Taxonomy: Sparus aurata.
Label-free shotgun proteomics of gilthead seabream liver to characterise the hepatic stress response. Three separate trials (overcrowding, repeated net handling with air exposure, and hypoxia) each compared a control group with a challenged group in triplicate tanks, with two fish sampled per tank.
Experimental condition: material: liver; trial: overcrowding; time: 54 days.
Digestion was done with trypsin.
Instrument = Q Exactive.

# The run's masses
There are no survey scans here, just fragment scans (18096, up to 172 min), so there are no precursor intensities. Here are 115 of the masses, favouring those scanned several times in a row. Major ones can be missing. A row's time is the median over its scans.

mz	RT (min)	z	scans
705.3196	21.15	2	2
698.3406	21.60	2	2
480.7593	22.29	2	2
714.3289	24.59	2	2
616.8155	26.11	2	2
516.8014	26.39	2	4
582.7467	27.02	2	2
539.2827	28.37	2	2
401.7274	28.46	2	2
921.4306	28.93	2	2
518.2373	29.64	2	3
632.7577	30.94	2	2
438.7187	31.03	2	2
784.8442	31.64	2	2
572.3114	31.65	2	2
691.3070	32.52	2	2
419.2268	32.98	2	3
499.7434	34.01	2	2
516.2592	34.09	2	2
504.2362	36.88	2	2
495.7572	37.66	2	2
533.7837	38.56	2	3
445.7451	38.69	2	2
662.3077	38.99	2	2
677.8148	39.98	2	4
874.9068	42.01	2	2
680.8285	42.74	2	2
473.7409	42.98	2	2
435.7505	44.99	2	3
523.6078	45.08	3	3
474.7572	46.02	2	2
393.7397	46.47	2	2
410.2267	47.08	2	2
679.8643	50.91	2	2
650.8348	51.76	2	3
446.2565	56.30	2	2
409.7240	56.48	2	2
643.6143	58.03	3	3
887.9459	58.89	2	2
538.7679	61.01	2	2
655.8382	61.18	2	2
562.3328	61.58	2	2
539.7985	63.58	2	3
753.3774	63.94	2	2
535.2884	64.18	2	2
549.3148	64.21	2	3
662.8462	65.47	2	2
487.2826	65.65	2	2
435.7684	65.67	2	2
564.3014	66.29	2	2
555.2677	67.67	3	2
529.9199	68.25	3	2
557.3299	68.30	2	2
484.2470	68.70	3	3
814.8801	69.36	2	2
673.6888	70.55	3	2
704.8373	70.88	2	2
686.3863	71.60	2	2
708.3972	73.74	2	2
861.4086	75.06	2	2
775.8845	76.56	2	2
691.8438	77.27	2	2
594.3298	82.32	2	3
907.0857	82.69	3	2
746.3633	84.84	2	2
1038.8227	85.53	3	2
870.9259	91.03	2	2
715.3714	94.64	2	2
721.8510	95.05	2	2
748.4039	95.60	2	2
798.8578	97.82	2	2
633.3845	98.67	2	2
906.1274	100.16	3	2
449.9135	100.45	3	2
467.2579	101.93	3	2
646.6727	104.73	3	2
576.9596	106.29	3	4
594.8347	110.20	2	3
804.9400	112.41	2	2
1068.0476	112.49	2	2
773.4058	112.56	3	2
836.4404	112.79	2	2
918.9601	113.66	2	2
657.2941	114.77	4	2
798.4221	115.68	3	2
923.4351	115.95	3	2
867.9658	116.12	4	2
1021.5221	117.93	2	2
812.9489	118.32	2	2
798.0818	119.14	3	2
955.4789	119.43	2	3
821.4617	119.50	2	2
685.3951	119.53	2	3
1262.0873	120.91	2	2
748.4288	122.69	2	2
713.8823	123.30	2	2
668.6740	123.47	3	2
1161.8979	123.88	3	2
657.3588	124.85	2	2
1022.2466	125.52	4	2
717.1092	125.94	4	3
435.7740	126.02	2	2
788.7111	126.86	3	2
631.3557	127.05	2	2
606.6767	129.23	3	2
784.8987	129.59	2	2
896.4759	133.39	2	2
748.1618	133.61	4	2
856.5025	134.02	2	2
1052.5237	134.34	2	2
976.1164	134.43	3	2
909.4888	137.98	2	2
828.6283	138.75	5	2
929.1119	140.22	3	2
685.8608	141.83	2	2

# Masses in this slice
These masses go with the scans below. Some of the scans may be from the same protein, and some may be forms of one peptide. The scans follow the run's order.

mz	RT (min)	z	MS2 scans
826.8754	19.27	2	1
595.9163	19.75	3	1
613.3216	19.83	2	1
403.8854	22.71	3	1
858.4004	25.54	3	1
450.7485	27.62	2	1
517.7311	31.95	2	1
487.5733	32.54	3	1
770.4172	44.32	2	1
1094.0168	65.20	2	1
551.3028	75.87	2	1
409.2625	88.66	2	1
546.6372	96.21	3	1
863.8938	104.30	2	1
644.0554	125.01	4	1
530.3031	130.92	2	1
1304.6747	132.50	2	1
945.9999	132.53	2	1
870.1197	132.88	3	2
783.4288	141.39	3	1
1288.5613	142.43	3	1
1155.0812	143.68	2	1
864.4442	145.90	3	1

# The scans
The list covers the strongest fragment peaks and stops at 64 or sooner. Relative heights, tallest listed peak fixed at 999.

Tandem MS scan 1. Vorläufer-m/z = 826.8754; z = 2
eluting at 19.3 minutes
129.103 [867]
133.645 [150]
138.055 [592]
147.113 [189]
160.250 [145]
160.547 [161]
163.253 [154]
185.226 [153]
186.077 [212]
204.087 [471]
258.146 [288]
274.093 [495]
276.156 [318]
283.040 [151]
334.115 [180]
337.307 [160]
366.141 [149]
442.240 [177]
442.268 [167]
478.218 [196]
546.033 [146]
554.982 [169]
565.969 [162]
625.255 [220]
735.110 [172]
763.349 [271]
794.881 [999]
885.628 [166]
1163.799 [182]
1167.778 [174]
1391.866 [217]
Top candidate: KLDENSNVQM[Oxidation]SDEK [0.90]
Protein: Cytochrome P450 1A1 (cyp1a1, O42457)
What each peak is: y1-H2O+ at 129.10; y1+ at 147.11; y2-H2O+ at 258.15; y2+ at 276.16; y4+ at 478.22; y5+ at 625.26; prec-CH4SO++ at 794.88

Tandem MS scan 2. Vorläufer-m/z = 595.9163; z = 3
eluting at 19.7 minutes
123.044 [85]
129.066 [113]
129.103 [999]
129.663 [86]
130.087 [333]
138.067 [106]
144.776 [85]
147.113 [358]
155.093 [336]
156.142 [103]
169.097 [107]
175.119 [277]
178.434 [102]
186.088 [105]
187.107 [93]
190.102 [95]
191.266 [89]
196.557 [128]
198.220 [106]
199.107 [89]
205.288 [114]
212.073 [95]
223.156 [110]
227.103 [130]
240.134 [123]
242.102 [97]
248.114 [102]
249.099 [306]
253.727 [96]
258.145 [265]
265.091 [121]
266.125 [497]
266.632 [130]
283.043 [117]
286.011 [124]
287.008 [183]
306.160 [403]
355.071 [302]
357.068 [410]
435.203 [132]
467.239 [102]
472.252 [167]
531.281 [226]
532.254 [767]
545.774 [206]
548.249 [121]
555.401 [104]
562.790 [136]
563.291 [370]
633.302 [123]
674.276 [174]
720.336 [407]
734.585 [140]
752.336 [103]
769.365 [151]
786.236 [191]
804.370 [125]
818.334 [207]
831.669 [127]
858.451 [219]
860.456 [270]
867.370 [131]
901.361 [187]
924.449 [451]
Top candidate: KNDSDNSGTM[Oxidation]STPEMR [0.99]
Protein: calpain-2 (LOC115583005, A0A671UTC0)
What each peak is: y1+ at 175.12; y4++ at 266.63; y2+ at 306.16; y3+ at 435.20; y4+ at 532.25; y5+ at 633.30; b6+ at 674.28; y6+ at 720.34; b8+ at 818.33; y7+ at 867.37; b9-H2O+ at 901.36

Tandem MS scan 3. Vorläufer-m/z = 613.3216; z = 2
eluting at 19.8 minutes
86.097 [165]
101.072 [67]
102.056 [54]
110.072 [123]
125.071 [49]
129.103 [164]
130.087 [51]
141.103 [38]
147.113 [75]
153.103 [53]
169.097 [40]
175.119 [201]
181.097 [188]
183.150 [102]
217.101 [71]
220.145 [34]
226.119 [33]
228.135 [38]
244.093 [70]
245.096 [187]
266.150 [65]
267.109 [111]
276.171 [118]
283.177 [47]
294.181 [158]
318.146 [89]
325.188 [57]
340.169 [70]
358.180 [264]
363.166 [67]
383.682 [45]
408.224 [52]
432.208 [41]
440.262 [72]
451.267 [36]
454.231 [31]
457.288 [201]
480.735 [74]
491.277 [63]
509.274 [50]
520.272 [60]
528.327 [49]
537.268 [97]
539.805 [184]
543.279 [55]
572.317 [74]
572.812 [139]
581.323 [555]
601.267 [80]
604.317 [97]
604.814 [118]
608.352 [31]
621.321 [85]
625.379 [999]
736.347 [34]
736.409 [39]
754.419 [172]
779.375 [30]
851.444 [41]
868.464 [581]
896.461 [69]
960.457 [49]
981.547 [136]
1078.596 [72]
Top candidate: M[Oxidation]PINEPAPGKR [0.99]
Protein: 4-hydroxyphenylpyruvate dioxygenase (hpda, A0A671TRB6)
What each peak is: immonium L/I at 86.10; immonium E at 102.06; int. PA-CO at 141.10; int. PA at 169.10; y1+ at 175.12; b2-CH4SO+ at 181.10; a2+ at 217.10; int. APG at 226.12; int. IN at 228.14; int. NE at 244.09; b2+ at 245.10; int. PAP at 266.15; int. PGK at 283.18; b3-CH4SO+ at 294.18; int. PIN at 325.19; b3-H2O+ at 340.17; b3+ at 358.18; b4-CH4SO+ at 408.22; y4-NH3+ at 440.26; int. PAPGK at 451.27; int. PINE at 454.23; y4+ at 457.29; y9++ at 491.28; y5+ at 528.33; b5-CH4SO+ at 537.27; y10++ at 539.81; prec-CH4SO++ at 581.32; b5+ at 601.27; prec-H2O++ at 604.32; prec-NH3++ at 604.81; y6-NH3+ at 608.35; y6+ at 625.38; y7-H2O+ at 736.41; y7+ at 754.42; y8-NH3+ at 851.44; y8+ at 868.46; y9+ at 981.55; y10+ at 1078.60

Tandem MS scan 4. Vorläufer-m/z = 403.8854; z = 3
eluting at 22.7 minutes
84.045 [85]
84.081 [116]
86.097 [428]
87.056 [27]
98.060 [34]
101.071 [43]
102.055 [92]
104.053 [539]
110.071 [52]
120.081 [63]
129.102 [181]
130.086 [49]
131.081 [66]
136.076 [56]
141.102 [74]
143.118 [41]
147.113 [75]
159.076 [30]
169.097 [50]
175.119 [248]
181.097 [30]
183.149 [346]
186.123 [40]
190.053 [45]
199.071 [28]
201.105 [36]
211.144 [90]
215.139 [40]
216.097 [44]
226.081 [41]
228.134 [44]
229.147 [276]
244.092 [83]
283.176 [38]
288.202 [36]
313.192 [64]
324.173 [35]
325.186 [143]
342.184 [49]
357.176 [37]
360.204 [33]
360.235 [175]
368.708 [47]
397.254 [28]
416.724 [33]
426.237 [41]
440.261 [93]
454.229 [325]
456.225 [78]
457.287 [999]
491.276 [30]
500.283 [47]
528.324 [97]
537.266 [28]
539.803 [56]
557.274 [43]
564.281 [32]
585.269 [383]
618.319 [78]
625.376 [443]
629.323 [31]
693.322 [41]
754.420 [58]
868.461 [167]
Compared with scan 3, this peptide measures about 15.99 Da lighter. Shared peaks include scan 3's y1+, y4+, y5+, y6+, y7+, y8+, y9++ and y10++. Moved by the same mass: scan 3's b3+ to 342.18, b5+ to 585.27.
Top candidate: MPINEPAPGKR [0.99]
Protein: 4-hydroxyphenylpyruvate dioxygenase (hpda, A0A671TRB6)
What each peak is: immonium E-H2O at 84.05; immonium K-NH3 at 84.08; immonium L/I at 86.10; immonium N at 87.06; immonium E at 102.06; immonium M at 104.05; int. PA-CO at 141.10; int. PA at 169.10; y1+ at 175.12; int. PI-CO at 183.15; int. GK at 186.12; a2+ at 201.11; int. PI at 211.14; int. NE-CO at 216.10; int. NE-H2O at 226.08; int. IN at 228.13; y4++ at 229.15; int. NE at 244.09; int. PGK at 283.18; y6++ at 313.19; b3-H2O+ at 324.17; int. PIN at 325.19; b3+ at 342.18; int. INE at 357.18; y10+++ at 360.20; y3+ at 360.24; y7-H2O++ at 368.71; y4-NH3+ at 440.26; int. PINE at 454.23; b4+ at 456.23; y4+ at 457.29; y9++ at 491.28; y5+ at 528.32; y10++ at 539.80; a5+ at 557.27; b5+ at 585.27; y6+ at 625.38; y7+ at 754.42; y8+ at 868.46

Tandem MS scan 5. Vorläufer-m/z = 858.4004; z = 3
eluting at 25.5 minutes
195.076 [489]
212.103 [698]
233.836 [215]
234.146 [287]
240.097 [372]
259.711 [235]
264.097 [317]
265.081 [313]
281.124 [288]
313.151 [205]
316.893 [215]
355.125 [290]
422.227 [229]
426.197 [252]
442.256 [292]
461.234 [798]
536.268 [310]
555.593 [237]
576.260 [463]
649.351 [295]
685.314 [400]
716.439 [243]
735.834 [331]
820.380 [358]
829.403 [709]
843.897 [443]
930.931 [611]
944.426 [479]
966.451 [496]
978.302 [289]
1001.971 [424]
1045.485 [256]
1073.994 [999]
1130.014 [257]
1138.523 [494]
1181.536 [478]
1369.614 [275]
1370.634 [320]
Top candidate: NPSQGSAASSPAEREPENDLNSTSK [0.90]
Protein: RUN and FYVE domain containing 1 (RUFY1, A0A671U8R6)
What each peak is: b2-NH3+ at 195.08; b2+ at 212.10; y2+ at 234.15; b3-H2O+ at 281.12; int. PSQ at 313.15; y4+ at 422.23; y5+ at 536.27; y6+ at 649.35; y24+++ at 820.38; y15++ at 843.90; y17++ at 930.93; y18++ at 966.45; y19++ at 1001.97; y20++ at 1045.49; y21++ at 1073.99; y23++ at 1181.54

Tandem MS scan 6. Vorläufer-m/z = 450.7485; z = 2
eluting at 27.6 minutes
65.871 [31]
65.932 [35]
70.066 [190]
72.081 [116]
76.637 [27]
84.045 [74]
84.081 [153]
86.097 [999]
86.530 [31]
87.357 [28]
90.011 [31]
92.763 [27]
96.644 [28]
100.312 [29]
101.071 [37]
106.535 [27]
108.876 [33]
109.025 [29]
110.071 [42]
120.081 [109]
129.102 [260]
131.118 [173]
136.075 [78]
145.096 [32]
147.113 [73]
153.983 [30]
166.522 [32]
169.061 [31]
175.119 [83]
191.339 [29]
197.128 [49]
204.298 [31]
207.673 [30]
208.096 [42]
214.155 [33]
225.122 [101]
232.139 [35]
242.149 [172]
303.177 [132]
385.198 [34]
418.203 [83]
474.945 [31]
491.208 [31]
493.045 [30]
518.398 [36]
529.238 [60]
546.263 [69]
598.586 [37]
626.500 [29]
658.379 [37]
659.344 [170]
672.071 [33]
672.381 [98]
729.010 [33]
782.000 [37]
Top candidate: IQLQDAGR [0.95]
Protein: Mitochondrial glutamate carrier 1 (slc25a22a, A0A671WQK7)
What each peak is: immonium Q-NH3 at 84.05; immonium L/I at 86.10; immonium Q at 101.07; y1+ at 175.12; a2+ at 214.16; b2-NH3+ at 225.12; y2+ at 232.14; b2+ at 242.15; y3+ at 303.18; y7-H2O++ at 385.20; y4+ at 418.20; y5-NH3+ at 529.24; y5+ at 546.26; y6+ at 659.34

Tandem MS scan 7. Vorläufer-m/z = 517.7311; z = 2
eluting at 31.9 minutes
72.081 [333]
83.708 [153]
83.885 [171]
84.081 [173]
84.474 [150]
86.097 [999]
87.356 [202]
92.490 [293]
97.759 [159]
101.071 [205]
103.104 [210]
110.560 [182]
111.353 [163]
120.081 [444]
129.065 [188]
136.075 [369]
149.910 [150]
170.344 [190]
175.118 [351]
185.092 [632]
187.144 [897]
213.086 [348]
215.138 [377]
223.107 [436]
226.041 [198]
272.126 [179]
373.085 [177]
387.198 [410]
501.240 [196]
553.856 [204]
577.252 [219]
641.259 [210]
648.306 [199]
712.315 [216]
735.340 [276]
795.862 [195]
Top candidate: DPSSFNPDR [0.99]
Protein: Cytochrome P450 1A1 (cyp1a1, O42457)
What each peak is: immonium F at 120.08; y1+ at 175.12; a2+ at 185.09; b2+ at 213.09; a3+ at 272.13; y3+ at 387.20; y4+ at 501.24; y5+ at 648.31; y6+ at 735.34

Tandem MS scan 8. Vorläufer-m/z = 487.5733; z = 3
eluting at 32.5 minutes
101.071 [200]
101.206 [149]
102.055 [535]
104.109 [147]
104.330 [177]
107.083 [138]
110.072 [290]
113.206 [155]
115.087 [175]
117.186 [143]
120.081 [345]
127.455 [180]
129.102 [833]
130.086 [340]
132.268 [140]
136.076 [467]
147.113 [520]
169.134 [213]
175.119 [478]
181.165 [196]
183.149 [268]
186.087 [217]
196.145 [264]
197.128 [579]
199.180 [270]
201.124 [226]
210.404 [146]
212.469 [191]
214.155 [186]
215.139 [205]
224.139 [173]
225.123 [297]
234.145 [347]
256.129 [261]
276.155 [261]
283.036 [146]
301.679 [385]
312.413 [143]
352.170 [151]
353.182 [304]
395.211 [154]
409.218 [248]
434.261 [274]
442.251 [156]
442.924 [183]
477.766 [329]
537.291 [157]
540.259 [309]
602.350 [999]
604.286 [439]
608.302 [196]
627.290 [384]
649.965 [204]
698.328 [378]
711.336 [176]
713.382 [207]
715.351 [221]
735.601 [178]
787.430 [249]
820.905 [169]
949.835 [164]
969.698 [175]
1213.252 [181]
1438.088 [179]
Top candidate: SGHRVPEASMFSR [0.95]
Protein: Epoxide hydrolase 2, cytoplasmic (LOC115577027, A0A671Z0Y3)
What each peak is: immonium E at 102.06; immonium H at 110.07; immonium F at 120.08; y1+ at 175.12; y3+ at 409.22; b5+ at 537.29; y4+ at 540.26; y5+ at 627.29; y6+ at 698.33

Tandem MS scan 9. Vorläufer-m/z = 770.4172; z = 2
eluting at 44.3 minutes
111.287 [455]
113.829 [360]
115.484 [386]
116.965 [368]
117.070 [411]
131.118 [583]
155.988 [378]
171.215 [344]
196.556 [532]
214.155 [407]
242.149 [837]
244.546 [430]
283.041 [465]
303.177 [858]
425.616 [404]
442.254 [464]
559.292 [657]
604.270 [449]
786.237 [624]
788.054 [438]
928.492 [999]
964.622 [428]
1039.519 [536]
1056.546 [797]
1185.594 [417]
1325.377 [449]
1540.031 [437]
Top candidate: LQLEQQQLQQQR [0.99]
Protein: Mitochondrial import receptor subunit TOM22 homolog (TOM22, A0A0B4KJS4)
What each peak is: a2+ at 214.16; b2+ at 242.15; y2+ at 303.18; y4+ at 559.29; y7+ at 928.49; y8-NH3+ at 1039.52; y8+ at 1056.55; y9+ at 1185.59

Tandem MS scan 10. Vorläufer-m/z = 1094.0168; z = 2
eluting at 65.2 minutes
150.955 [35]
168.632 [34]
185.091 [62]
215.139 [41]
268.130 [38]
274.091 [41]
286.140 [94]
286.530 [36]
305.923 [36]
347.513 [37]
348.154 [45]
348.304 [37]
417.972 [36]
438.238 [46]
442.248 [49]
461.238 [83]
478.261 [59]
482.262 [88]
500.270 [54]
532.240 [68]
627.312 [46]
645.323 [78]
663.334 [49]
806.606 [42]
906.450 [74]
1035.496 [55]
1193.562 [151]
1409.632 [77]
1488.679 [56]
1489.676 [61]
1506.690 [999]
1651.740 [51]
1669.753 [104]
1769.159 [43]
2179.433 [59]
Top candidate: LTTTTYPTDGTEGELETTTR [0.90]
Protein: arylamine N-acetyltransferase (A0A671XEL2)
What each peak is: b2+ at 215.14; y4-NH3+ at 461.24; y4+ at 478.26; b5-H2O+ at 500.27; b6-H2O+ at 663.33; y8+ at 906.45; y9+ at 1035.50; y11+ at 1193.56; y13+ at 1409.63; y14-H2O+ at 1488.68; y14-NH3+ at 1489.68; y14+ at 1506.69; y15-H2O+ at 1651.74; y15+ at 1669.75

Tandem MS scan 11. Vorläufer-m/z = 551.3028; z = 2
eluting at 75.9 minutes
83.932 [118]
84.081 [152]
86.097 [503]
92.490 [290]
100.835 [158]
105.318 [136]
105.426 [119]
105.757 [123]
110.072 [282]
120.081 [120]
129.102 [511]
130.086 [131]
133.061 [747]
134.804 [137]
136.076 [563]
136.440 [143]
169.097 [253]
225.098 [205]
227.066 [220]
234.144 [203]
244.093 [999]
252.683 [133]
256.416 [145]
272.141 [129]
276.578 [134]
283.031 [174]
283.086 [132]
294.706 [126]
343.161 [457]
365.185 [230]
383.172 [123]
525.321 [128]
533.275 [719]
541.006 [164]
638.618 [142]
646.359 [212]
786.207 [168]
Top candidate: DQVLLPAMSK [0.99]
Protein: Epoxide hydrolase 2, cytoplasmic (LOC115577027, A0A671Z0Y3)
What each peak is: immonium K-NH3 at 84.08; immonium L/I at 86.10; y1-H2O+ at 129.10; y1-NH3+ at 130.09; b2-NH3+ at 227.07; y2+ at 234.14; b2+ at 244.09; b3+ at 343.16; y3+ at 365.19; y5+ at 533.28; y6+ at 646.36

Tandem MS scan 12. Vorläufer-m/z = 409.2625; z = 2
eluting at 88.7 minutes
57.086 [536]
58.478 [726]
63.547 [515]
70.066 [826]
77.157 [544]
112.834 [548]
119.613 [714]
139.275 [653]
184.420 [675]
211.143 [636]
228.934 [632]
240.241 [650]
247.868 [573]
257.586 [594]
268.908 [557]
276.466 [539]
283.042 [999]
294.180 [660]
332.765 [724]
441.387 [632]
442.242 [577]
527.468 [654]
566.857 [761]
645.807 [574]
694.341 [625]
Top candidate: PLTVLFK [0.90]
Protein: Pseudouridylate synthase 7 homolog (PUS7, A0A671YUS9)
What each peak is: immonium P at 70.07; b2+ at 211.14; y2+ at 294.18

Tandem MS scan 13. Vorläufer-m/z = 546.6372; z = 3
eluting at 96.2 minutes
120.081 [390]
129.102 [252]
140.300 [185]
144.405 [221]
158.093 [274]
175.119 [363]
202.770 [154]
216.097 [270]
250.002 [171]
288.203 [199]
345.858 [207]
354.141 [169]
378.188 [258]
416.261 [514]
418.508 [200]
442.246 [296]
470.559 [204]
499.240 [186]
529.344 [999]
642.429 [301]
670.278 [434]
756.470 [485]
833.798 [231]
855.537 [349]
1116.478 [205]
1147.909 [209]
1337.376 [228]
Top candidate: SQSEHTIVNLLQLR [0.99]
Protein: GCN1 activator of EIF2AK4 (GCN1, A0A671VNW3)
What each peak is: y1-NH3+ at 158.09; y1+ at 175.12; b2+ at 216.10; y2+ at 288.20; int. SEH at 354.14; y3+ at 416.26; y4+ at 529.34; y5+ at 642.43; b6+ at 670.28; y6+ at 756.47; y7+ at 855.54

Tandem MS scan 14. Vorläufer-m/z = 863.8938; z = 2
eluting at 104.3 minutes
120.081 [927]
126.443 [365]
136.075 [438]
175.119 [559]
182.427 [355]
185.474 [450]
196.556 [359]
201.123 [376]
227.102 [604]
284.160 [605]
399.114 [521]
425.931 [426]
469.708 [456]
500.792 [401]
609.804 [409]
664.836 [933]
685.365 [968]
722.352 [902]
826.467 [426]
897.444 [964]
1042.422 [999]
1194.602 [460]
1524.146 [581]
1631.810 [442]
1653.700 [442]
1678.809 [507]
Top candidate: [Gln->pyro-Glu]-QGDDFAGRPDLYSFR [0.90]
Protein: Cytochrome P450 1A1 (cyp1a1, O42457)
What each peak is: immonium F at 120.08; immonium Y at 136.08; y1+ at 175.12; b4+ at 399.11; y11++ at 664.84; y5+ at 685.37; y12++ at 722.35; y7+ at 897.44; b10+ at 1042.42

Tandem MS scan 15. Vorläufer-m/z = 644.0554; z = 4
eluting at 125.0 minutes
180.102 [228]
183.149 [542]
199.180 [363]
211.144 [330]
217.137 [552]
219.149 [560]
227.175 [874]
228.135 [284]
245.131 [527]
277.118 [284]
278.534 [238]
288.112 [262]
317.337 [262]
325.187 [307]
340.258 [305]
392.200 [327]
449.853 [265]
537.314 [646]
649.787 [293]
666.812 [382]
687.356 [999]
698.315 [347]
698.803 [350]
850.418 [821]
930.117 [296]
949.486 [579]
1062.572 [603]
Top candidate: IMFVFESPLNPGNEEM[Oxidation]GHHLMK [0.35]; or IMFVFESPLNPGNEEMGHHLM[Oxidation]K [0.20]
Protein: 4-hydroxyphenylpyruvate dioxygenase (hpda, A0A671TRB6), if the peptide is right
What each peak is (top candidate): a2+ at 217.14; b2+ at 245.13; b3+ at 392.20; y11++ at 649.79; y12++ at 698.32

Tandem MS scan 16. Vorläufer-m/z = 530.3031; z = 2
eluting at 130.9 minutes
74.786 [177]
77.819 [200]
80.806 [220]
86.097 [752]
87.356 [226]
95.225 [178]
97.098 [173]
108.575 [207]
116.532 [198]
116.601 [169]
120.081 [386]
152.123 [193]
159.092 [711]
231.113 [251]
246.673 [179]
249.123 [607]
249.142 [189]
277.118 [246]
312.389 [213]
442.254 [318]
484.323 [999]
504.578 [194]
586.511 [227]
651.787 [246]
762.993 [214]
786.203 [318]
Top candidate: EFLWPVLR [0.90]
Protein: Inter-alpha-trypsin inhibitor heavy chain 3b, tandem duplicate 2 (itih3b.2, A0A671YDN4)
What each peak is: immonium L/I at 86.10; immonium F at 120.08; immonium W at 159.09; a2+ at 249.12; b2+ at 277.12; y4+ at 484.32

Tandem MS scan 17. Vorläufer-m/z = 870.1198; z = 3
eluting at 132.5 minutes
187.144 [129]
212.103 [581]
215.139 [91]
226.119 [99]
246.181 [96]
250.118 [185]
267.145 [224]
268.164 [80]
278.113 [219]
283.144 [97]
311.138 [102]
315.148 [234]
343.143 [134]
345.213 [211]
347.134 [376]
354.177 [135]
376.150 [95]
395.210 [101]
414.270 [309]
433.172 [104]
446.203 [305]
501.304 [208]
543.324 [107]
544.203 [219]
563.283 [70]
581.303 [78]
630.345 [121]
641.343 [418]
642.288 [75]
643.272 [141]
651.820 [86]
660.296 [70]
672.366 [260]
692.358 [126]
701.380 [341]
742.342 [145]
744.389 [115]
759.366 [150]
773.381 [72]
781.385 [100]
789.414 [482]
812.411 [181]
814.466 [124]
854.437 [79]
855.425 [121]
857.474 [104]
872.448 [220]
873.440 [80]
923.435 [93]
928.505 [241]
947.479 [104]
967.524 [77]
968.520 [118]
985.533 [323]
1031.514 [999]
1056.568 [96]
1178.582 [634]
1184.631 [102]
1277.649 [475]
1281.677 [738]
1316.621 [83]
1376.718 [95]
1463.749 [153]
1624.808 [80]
Top candidate: QGPYDVVLLPGGMPGAQNLAESPAVK [0.99]
Protein: protein deglycase (PARK7, A0A671VZE2)
What each peak is: int. PGG at 212.10; int. PGA at 226.12; y2+ at 246.18; int. LPG at 268.16; int. PGGM at 343.14; int. PGAQ at 354.18; int. PYD at 376.15; y4+ at 414.27; int. GPYD at 433.17; b4+ at 446.20; y5+ at 501.30; b5-NH3+ at 544.20; int. PGAQNL at 581.30; y6+ at 630.35; y13++ at 641.34; b6-H2O+ at 642.29; b6-NH3+ at 643.27; b6+ at 660.30; y7+ at 701.38; b7-NH3+ at 742.34; b7+ at 759.37; y17++ at 812.41; y8+ at 814.47; b8-H2O+ at 854.44; b8-NH3+ at 855.43; b8+ at 872.45; y9+ at 928.51; b9-H2O+ at 967.52; b9+ at 985.53; y10+ at 1056.57; y12+ at 1184.63; y13+ at 1281.68

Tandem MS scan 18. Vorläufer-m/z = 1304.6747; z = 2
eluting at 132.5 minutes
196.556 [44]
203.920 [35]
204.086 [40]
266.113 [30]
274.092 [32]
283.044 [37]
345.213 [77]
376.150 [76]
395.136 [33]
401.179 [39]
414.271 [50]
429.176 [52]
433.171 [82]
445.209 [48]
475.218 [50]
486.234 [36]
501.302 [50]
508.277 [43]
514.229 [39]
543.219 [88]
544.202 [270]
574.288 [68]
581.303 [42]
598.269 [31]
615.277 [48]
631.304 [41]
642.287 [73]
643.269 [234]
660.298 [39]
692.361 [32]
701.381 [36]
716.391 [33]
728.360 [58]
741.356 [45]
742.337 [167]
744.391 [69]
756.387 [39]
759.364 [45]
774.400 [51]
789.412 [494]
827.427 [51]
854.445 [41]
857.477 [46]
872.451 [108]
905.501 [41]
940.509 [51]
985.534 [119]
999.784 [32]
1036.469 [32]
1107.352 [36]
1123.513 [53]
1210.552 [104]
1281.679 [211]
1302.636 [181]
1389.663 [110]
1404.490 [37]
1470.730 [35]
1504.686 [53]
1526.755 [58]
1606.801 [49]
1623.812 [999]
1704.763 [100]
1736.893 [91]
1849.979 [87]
The same neutral mass as scan 17, at another charge and at about the same time. Shared peaks include scan 17's b6+, b7+, b8+, b9+, y4+, y5+, y7+ and y13+.
Top candidate: QGPYDVVLLPGGMPGAQNLAESPAVK [0.90]
Protein: protein deglycase (PARK7, A0A671VZE2)
What each peak is: b3-NH3+ at 266.11; int. PYD at 376.15; y4+ at 414.27; b4-NH3+ at 429.18; int. GPYD at 433.17; int. PYDV at 475.22; y5+ at 501.30; b5-H2O+ at 543.22; b5-NH3+ at 544.20; int. PYDVV at 574.29; int. PGAQNL at 581.30; b6-H2O+ at 642.29; b6-NH3+ at 643.27; b6+ at 660.30; y7+ at 701.38; b7-H2O+ at 741.36; b7-NH3+ at 742.34; b7+ at 759.36; b8-H2O+ at 854.45; b8+ at 872.45; b9+ at 985.53; y13+ at 1281.68; y16+ at 1526.76; y17+ at 1623.81; y18+ at 1736.89; y19+ at 1849.98
Looks chimeric with: TLTLTDFLAEDSPGGGSSAPPSYPTK, charge 2, m/z 1305.13; its peaks: y3+ at 345.21; y4+ at 508.28; y6+ at 692.36; y7+ at 789.41; b8+ at 905.50; y14+ at 1302.64; y15+ at 1389.66; y16+ at 1504.69; y18+ at 1704.76

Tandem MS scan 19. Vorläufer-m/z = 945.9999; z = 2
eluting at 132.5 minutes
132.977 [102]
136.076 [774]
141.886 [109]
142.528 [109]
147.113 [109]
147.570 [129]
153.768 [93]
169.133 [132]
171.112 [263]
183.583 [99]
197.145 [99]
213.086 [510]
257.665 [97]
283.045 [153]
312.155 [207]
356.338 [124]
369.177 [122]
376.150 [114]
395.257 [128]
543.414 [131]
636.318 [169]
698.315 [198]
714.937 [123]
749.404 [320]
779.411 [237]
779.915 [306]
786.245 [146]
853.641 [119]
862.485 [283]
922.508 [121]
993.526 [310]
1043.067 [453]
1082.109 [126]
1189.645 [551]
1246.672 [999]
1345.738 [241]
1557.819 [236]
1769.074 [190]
Top candidate: VAYPDVGPVMLLSESSVK [0.99]
Protein: Mitochondrial amidoxime reducing component 1 (marc1, A0A671WUN7)
What each peak is: immonium Y at 136.08; y1+ at 147.11; b2+ at 171.11; int. PD at 213.09; int. PDV at 312.16; int. PDVG at 369.18; int. YPD at 376.15; y6+ at 636.32; y7+ at 749.40; y15++ at 779.41; y15++ isotope at 779.92; y8+ at 862.49; y9+ at 993.53; y11+ at 1189.65; y12+ at 1246.67; y13+ at 1345.74; y15+ at 1557.82

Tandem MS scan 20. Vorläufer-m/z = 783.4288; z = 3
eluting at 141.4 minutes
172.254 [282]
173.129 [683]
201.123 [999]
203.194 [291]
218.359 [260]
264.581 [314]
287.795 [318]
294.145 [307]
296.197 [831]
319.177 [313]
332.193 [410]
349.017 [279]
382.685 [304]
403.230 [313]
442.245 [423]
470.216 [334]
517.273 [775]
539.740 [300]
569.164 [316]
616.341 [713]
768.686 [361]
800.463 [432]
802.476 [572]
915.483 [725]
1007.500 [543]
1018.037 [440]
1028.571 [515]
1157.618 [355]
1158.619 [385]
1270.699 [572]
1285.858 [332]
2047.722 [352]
Top candidate: ISLYSGDITKLEIDAIVNAANK [0.99]
Protein: Mono-ADP ribosylhydrolase 1 (MACROD1, A0A671X1P6)
What each peak is: a2+ at 173.13; b2+ at 201.12; b3-H2O+ at 296.20; y3+ at 332.19; y4+ at 403.23; y5+ at 517.27; y6+ at 616.34; y8+ at 800.46; y9+ at 915.48; y19++ at 1018.04; y10+ at 1028.57; y11+ at 1157.62; y11+ isotope at 1158.62; y12+ at 1270.70

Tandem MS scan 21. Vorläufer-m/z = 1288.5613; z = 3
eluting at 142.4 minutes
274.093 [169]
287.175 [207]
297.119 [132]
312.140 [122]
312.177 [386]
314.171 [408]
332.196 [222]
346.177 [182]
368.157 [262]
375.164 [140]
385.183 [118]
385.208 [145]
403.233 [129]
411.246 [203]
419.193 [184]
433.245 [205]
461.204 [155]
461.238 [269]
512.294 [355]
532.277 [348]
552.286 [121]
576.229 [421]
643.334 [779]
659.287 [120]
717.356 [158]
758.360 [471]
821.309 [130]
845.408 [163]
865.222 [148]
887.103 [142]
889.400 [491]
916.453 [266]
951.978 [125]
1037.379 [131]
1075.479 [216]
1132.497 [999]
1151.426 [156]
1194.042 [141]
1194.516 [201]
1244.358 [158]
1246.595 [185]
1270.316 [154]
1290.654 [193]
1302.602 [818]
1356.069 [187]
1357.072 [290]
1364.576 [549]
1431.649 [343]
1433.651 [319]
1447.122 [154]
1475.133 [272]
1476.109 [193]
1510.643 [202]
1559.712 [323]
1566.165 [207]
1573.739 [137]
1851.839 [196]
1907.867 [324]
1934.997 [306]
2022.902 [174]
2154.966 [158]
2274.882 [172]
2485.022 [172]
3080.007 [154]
Top candidate: AFIEAGQQAGYPFTDDMNGYQQEGLGWMDMTVHR [0.90]
Protein: Choline dehydrogenase (CHDH, A0A671YNX8)
What each peak is: y2+ at 312.18; int. IEA at 314.17; b3+ at 332.20; int. PFT at 346.18; int. AGQQ at 385.18; y3+ at 411.25; a4+ at 433.25; int. PFTD at 461.20; b4+ at 461.24; y4+ at 512.29; b5+ at 532.28; int. PFTDD at 576.23; y5+ at 643.33; b7+ at 717.36; y6+ at 758.36; b8+ at 845.41; y7+ at 889.40; b9+ at 916.45; y8+ at 1075.48; y9+ at 1132.50; y11+ at 1302.60; y23-NH3++ at 1356.07; y23++ at 1364.58; y12+ at 1431.65; y13+ at 1559.71; y16+ at 1907.87

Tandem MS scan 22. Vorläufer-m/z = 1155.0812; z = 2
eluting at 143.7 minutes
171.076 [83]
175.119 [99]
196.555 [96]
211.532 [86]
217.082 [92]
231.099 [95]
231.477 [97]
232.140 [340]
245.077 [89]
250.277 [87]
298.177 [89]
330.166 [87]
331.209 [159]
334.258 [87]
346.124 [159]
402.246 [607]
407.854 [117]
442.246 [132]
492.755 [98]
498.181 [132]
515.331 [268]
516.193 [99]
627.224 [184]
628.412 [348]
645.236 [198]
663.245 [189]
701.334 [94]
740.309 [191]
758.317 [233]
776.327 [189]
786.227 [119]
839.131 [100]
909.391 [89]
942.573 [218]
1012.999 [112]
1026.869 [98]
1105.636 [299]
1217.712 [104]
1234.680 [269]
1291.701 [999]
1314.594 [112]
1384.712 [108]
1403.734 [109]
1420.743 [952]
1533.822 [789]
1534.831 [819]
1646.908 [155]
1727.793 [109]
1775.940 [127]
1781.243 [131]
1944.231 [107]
Top candidate: STETDEIIEGEYNTVLIAVGR [0.99]
Protein: thioredoxin-disulfide reductase (NADPH) (TXNRD3, A0A671UZH0)
What each peak is: b2-H2O+ at 171.08; y1+ at 175.12; int. TD at 217.08; int. TE at 231.10; y2+ at 232.14; int. DE at 245.08; y3+ at 331.21; int. ETD at 346.12; y4+ at 402.25; y5+ at 515.33; b5-H2O+ at 516.19; y6+ at 628.41; b6-H2O+ at 645.24; b6+ at 663.25; b7-H2O+ at 758.32; b7+ at 776.33; y9+ at 942.57; y10+ at 1105.64; y11+ at 1234.68; y12+ at 1291.70; y13+ at 1420.74; y14+ at 1533.82; y14+ isotope at 1534.83; y15+ at 1646.91; y16+ at 1775.94

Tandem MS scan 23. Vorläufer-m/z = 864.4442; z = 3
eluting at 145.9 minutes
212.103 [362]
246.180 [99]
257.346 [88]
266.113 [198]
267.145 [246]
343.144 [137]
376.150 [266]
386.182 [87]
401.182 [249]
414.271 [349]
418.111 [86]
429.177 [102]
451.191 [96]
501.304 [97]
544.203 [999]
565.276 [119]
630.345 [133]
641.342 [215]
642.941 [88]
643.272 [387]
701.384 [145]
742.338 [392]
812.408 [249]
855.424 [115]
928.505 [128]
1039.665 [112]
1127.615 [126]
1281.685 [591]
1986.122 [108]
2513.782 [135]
Relative to scan 18, this peptide measures about 17.02 Da lighter. Recurring here: scan 18's y4+, y5+, y7+ and y13+. Moved by the same mass: scan 18's b6+ to 643.27, b7+ to 742.34, b8+ to 855.42.
Top candidate: [Gln->pyro-Glu]-QGPYDVVLLPGGMPGAQNLAESPAVK [0.99]
Protein: protein deglycase (PARK7, A0A671VZE2)
What each peak is: int. PGG at 212.10; y2+ at 246.18; b3+ at 266.11; int. PGGM at 343.14; int. PYD at 376.15; a4+ at 401.18; y4+ at 414.27; b4+ at 429.18; y5+ at 501.30; b5+ at 544.20; y6+ at 630.35; y13++ at 641.34; b6+ at 643.27; y7+ at 701.38; b7+ at 742.34; y17++ at 812.41; b8+ at 855.42; y9+ at 928.51; y11+ at 1127.62; y13+ at 1281.69

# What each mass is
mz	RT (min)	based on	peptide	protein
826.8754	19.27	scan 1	KLDENSNVQM[Oxidation]SDEK	cyp1a1
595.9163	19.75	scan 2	KNDSDNSGTM[Oxidation]STPEMR	calpain-2 (A0A671UTC0)
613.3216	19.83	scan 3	M[Oxidation]PINEPAPGKR	hpda
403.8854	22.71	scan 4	MPINEPAPGKR	hpda
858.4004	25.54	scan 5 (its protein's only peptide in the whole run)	NPSQGSAASSPAEREPENDLNSTSK	RUFY1 (rests on one peptide)
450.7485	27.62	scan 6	IQLQDAGR	slc25a22a
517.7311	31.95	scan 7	DPSSFNPDR	cyp1a1
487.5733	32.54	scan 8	SGHRVPEASMFSR	Epoxide hydrolase 2, cytoplasmic (A0A671Z0Y3)
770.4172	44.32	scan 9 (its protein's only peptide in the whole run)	LQLEQQQLQQQR	TOM22 (rests on one peptide)
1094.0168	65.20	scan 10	LTTTTYPTDGTEGELETTTR	arylamine N-acetyltransferase (A0A671XEL2)
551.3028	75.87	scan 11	DQVLLPAMSK	Epoxide hydrolase 2, cytoplasmic (A0A671Z0Y3)
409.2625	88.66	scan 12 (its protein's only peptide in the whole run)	PLTVLFK	PUS7 (rests on one peptide)
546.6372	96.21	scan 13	SQSEHTIVNLLQLR	GCN1
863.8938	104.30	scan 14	[Gln->pyro-Glu]-QGDDFAGRPDLYSFR	cyp1a1
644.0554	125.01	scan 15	IMFVFESPLNPGNEEM[Oxidation]GHHLMK (only a guess)	hpda, if the peptide is right
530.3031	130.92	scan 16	EFLWPVLR	itih3b.2
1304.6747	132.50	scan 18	QGPYDVVLLPGGMPGAQNLAESPAVK	PARK7
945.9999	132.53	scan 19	VAYPDVGPVMLLSESSVK	marc1
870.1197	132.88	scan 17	QGPYDVVLLPGGMPGAQNLAESPAVK	PARK7
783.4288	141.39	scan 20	ISLYSGDITKLEIDAIVNAANK	MACROD1
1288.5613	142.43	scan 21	AFIEAGQQAGYPFTDDMNGYQQEGLGWMDMTVHR	CHDH
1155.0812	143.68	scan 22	STETDEIIEGEYNTVLIAVGR	TXNRD3
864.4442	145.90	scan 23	[Gln->pyro-Glu]-QGPYDVVLLPGGMPGAQNLAESPAVK	PARK7

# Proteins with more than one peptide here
- Scans 1, 7 and 14: 3 peptides of Cytochrome P450 1A1 (cyp1a1, O42457). These scans cover residues 104-118, 298-311 and 428-436 of its 521 residues.
- Scans 8 and 11: 2 peptides of Epoxide hydrolase 2, cytoplasmic (LOC115577027, A0A671Z0Y3). These scans cover residues 156-168 and 499-508 of its 561 residues.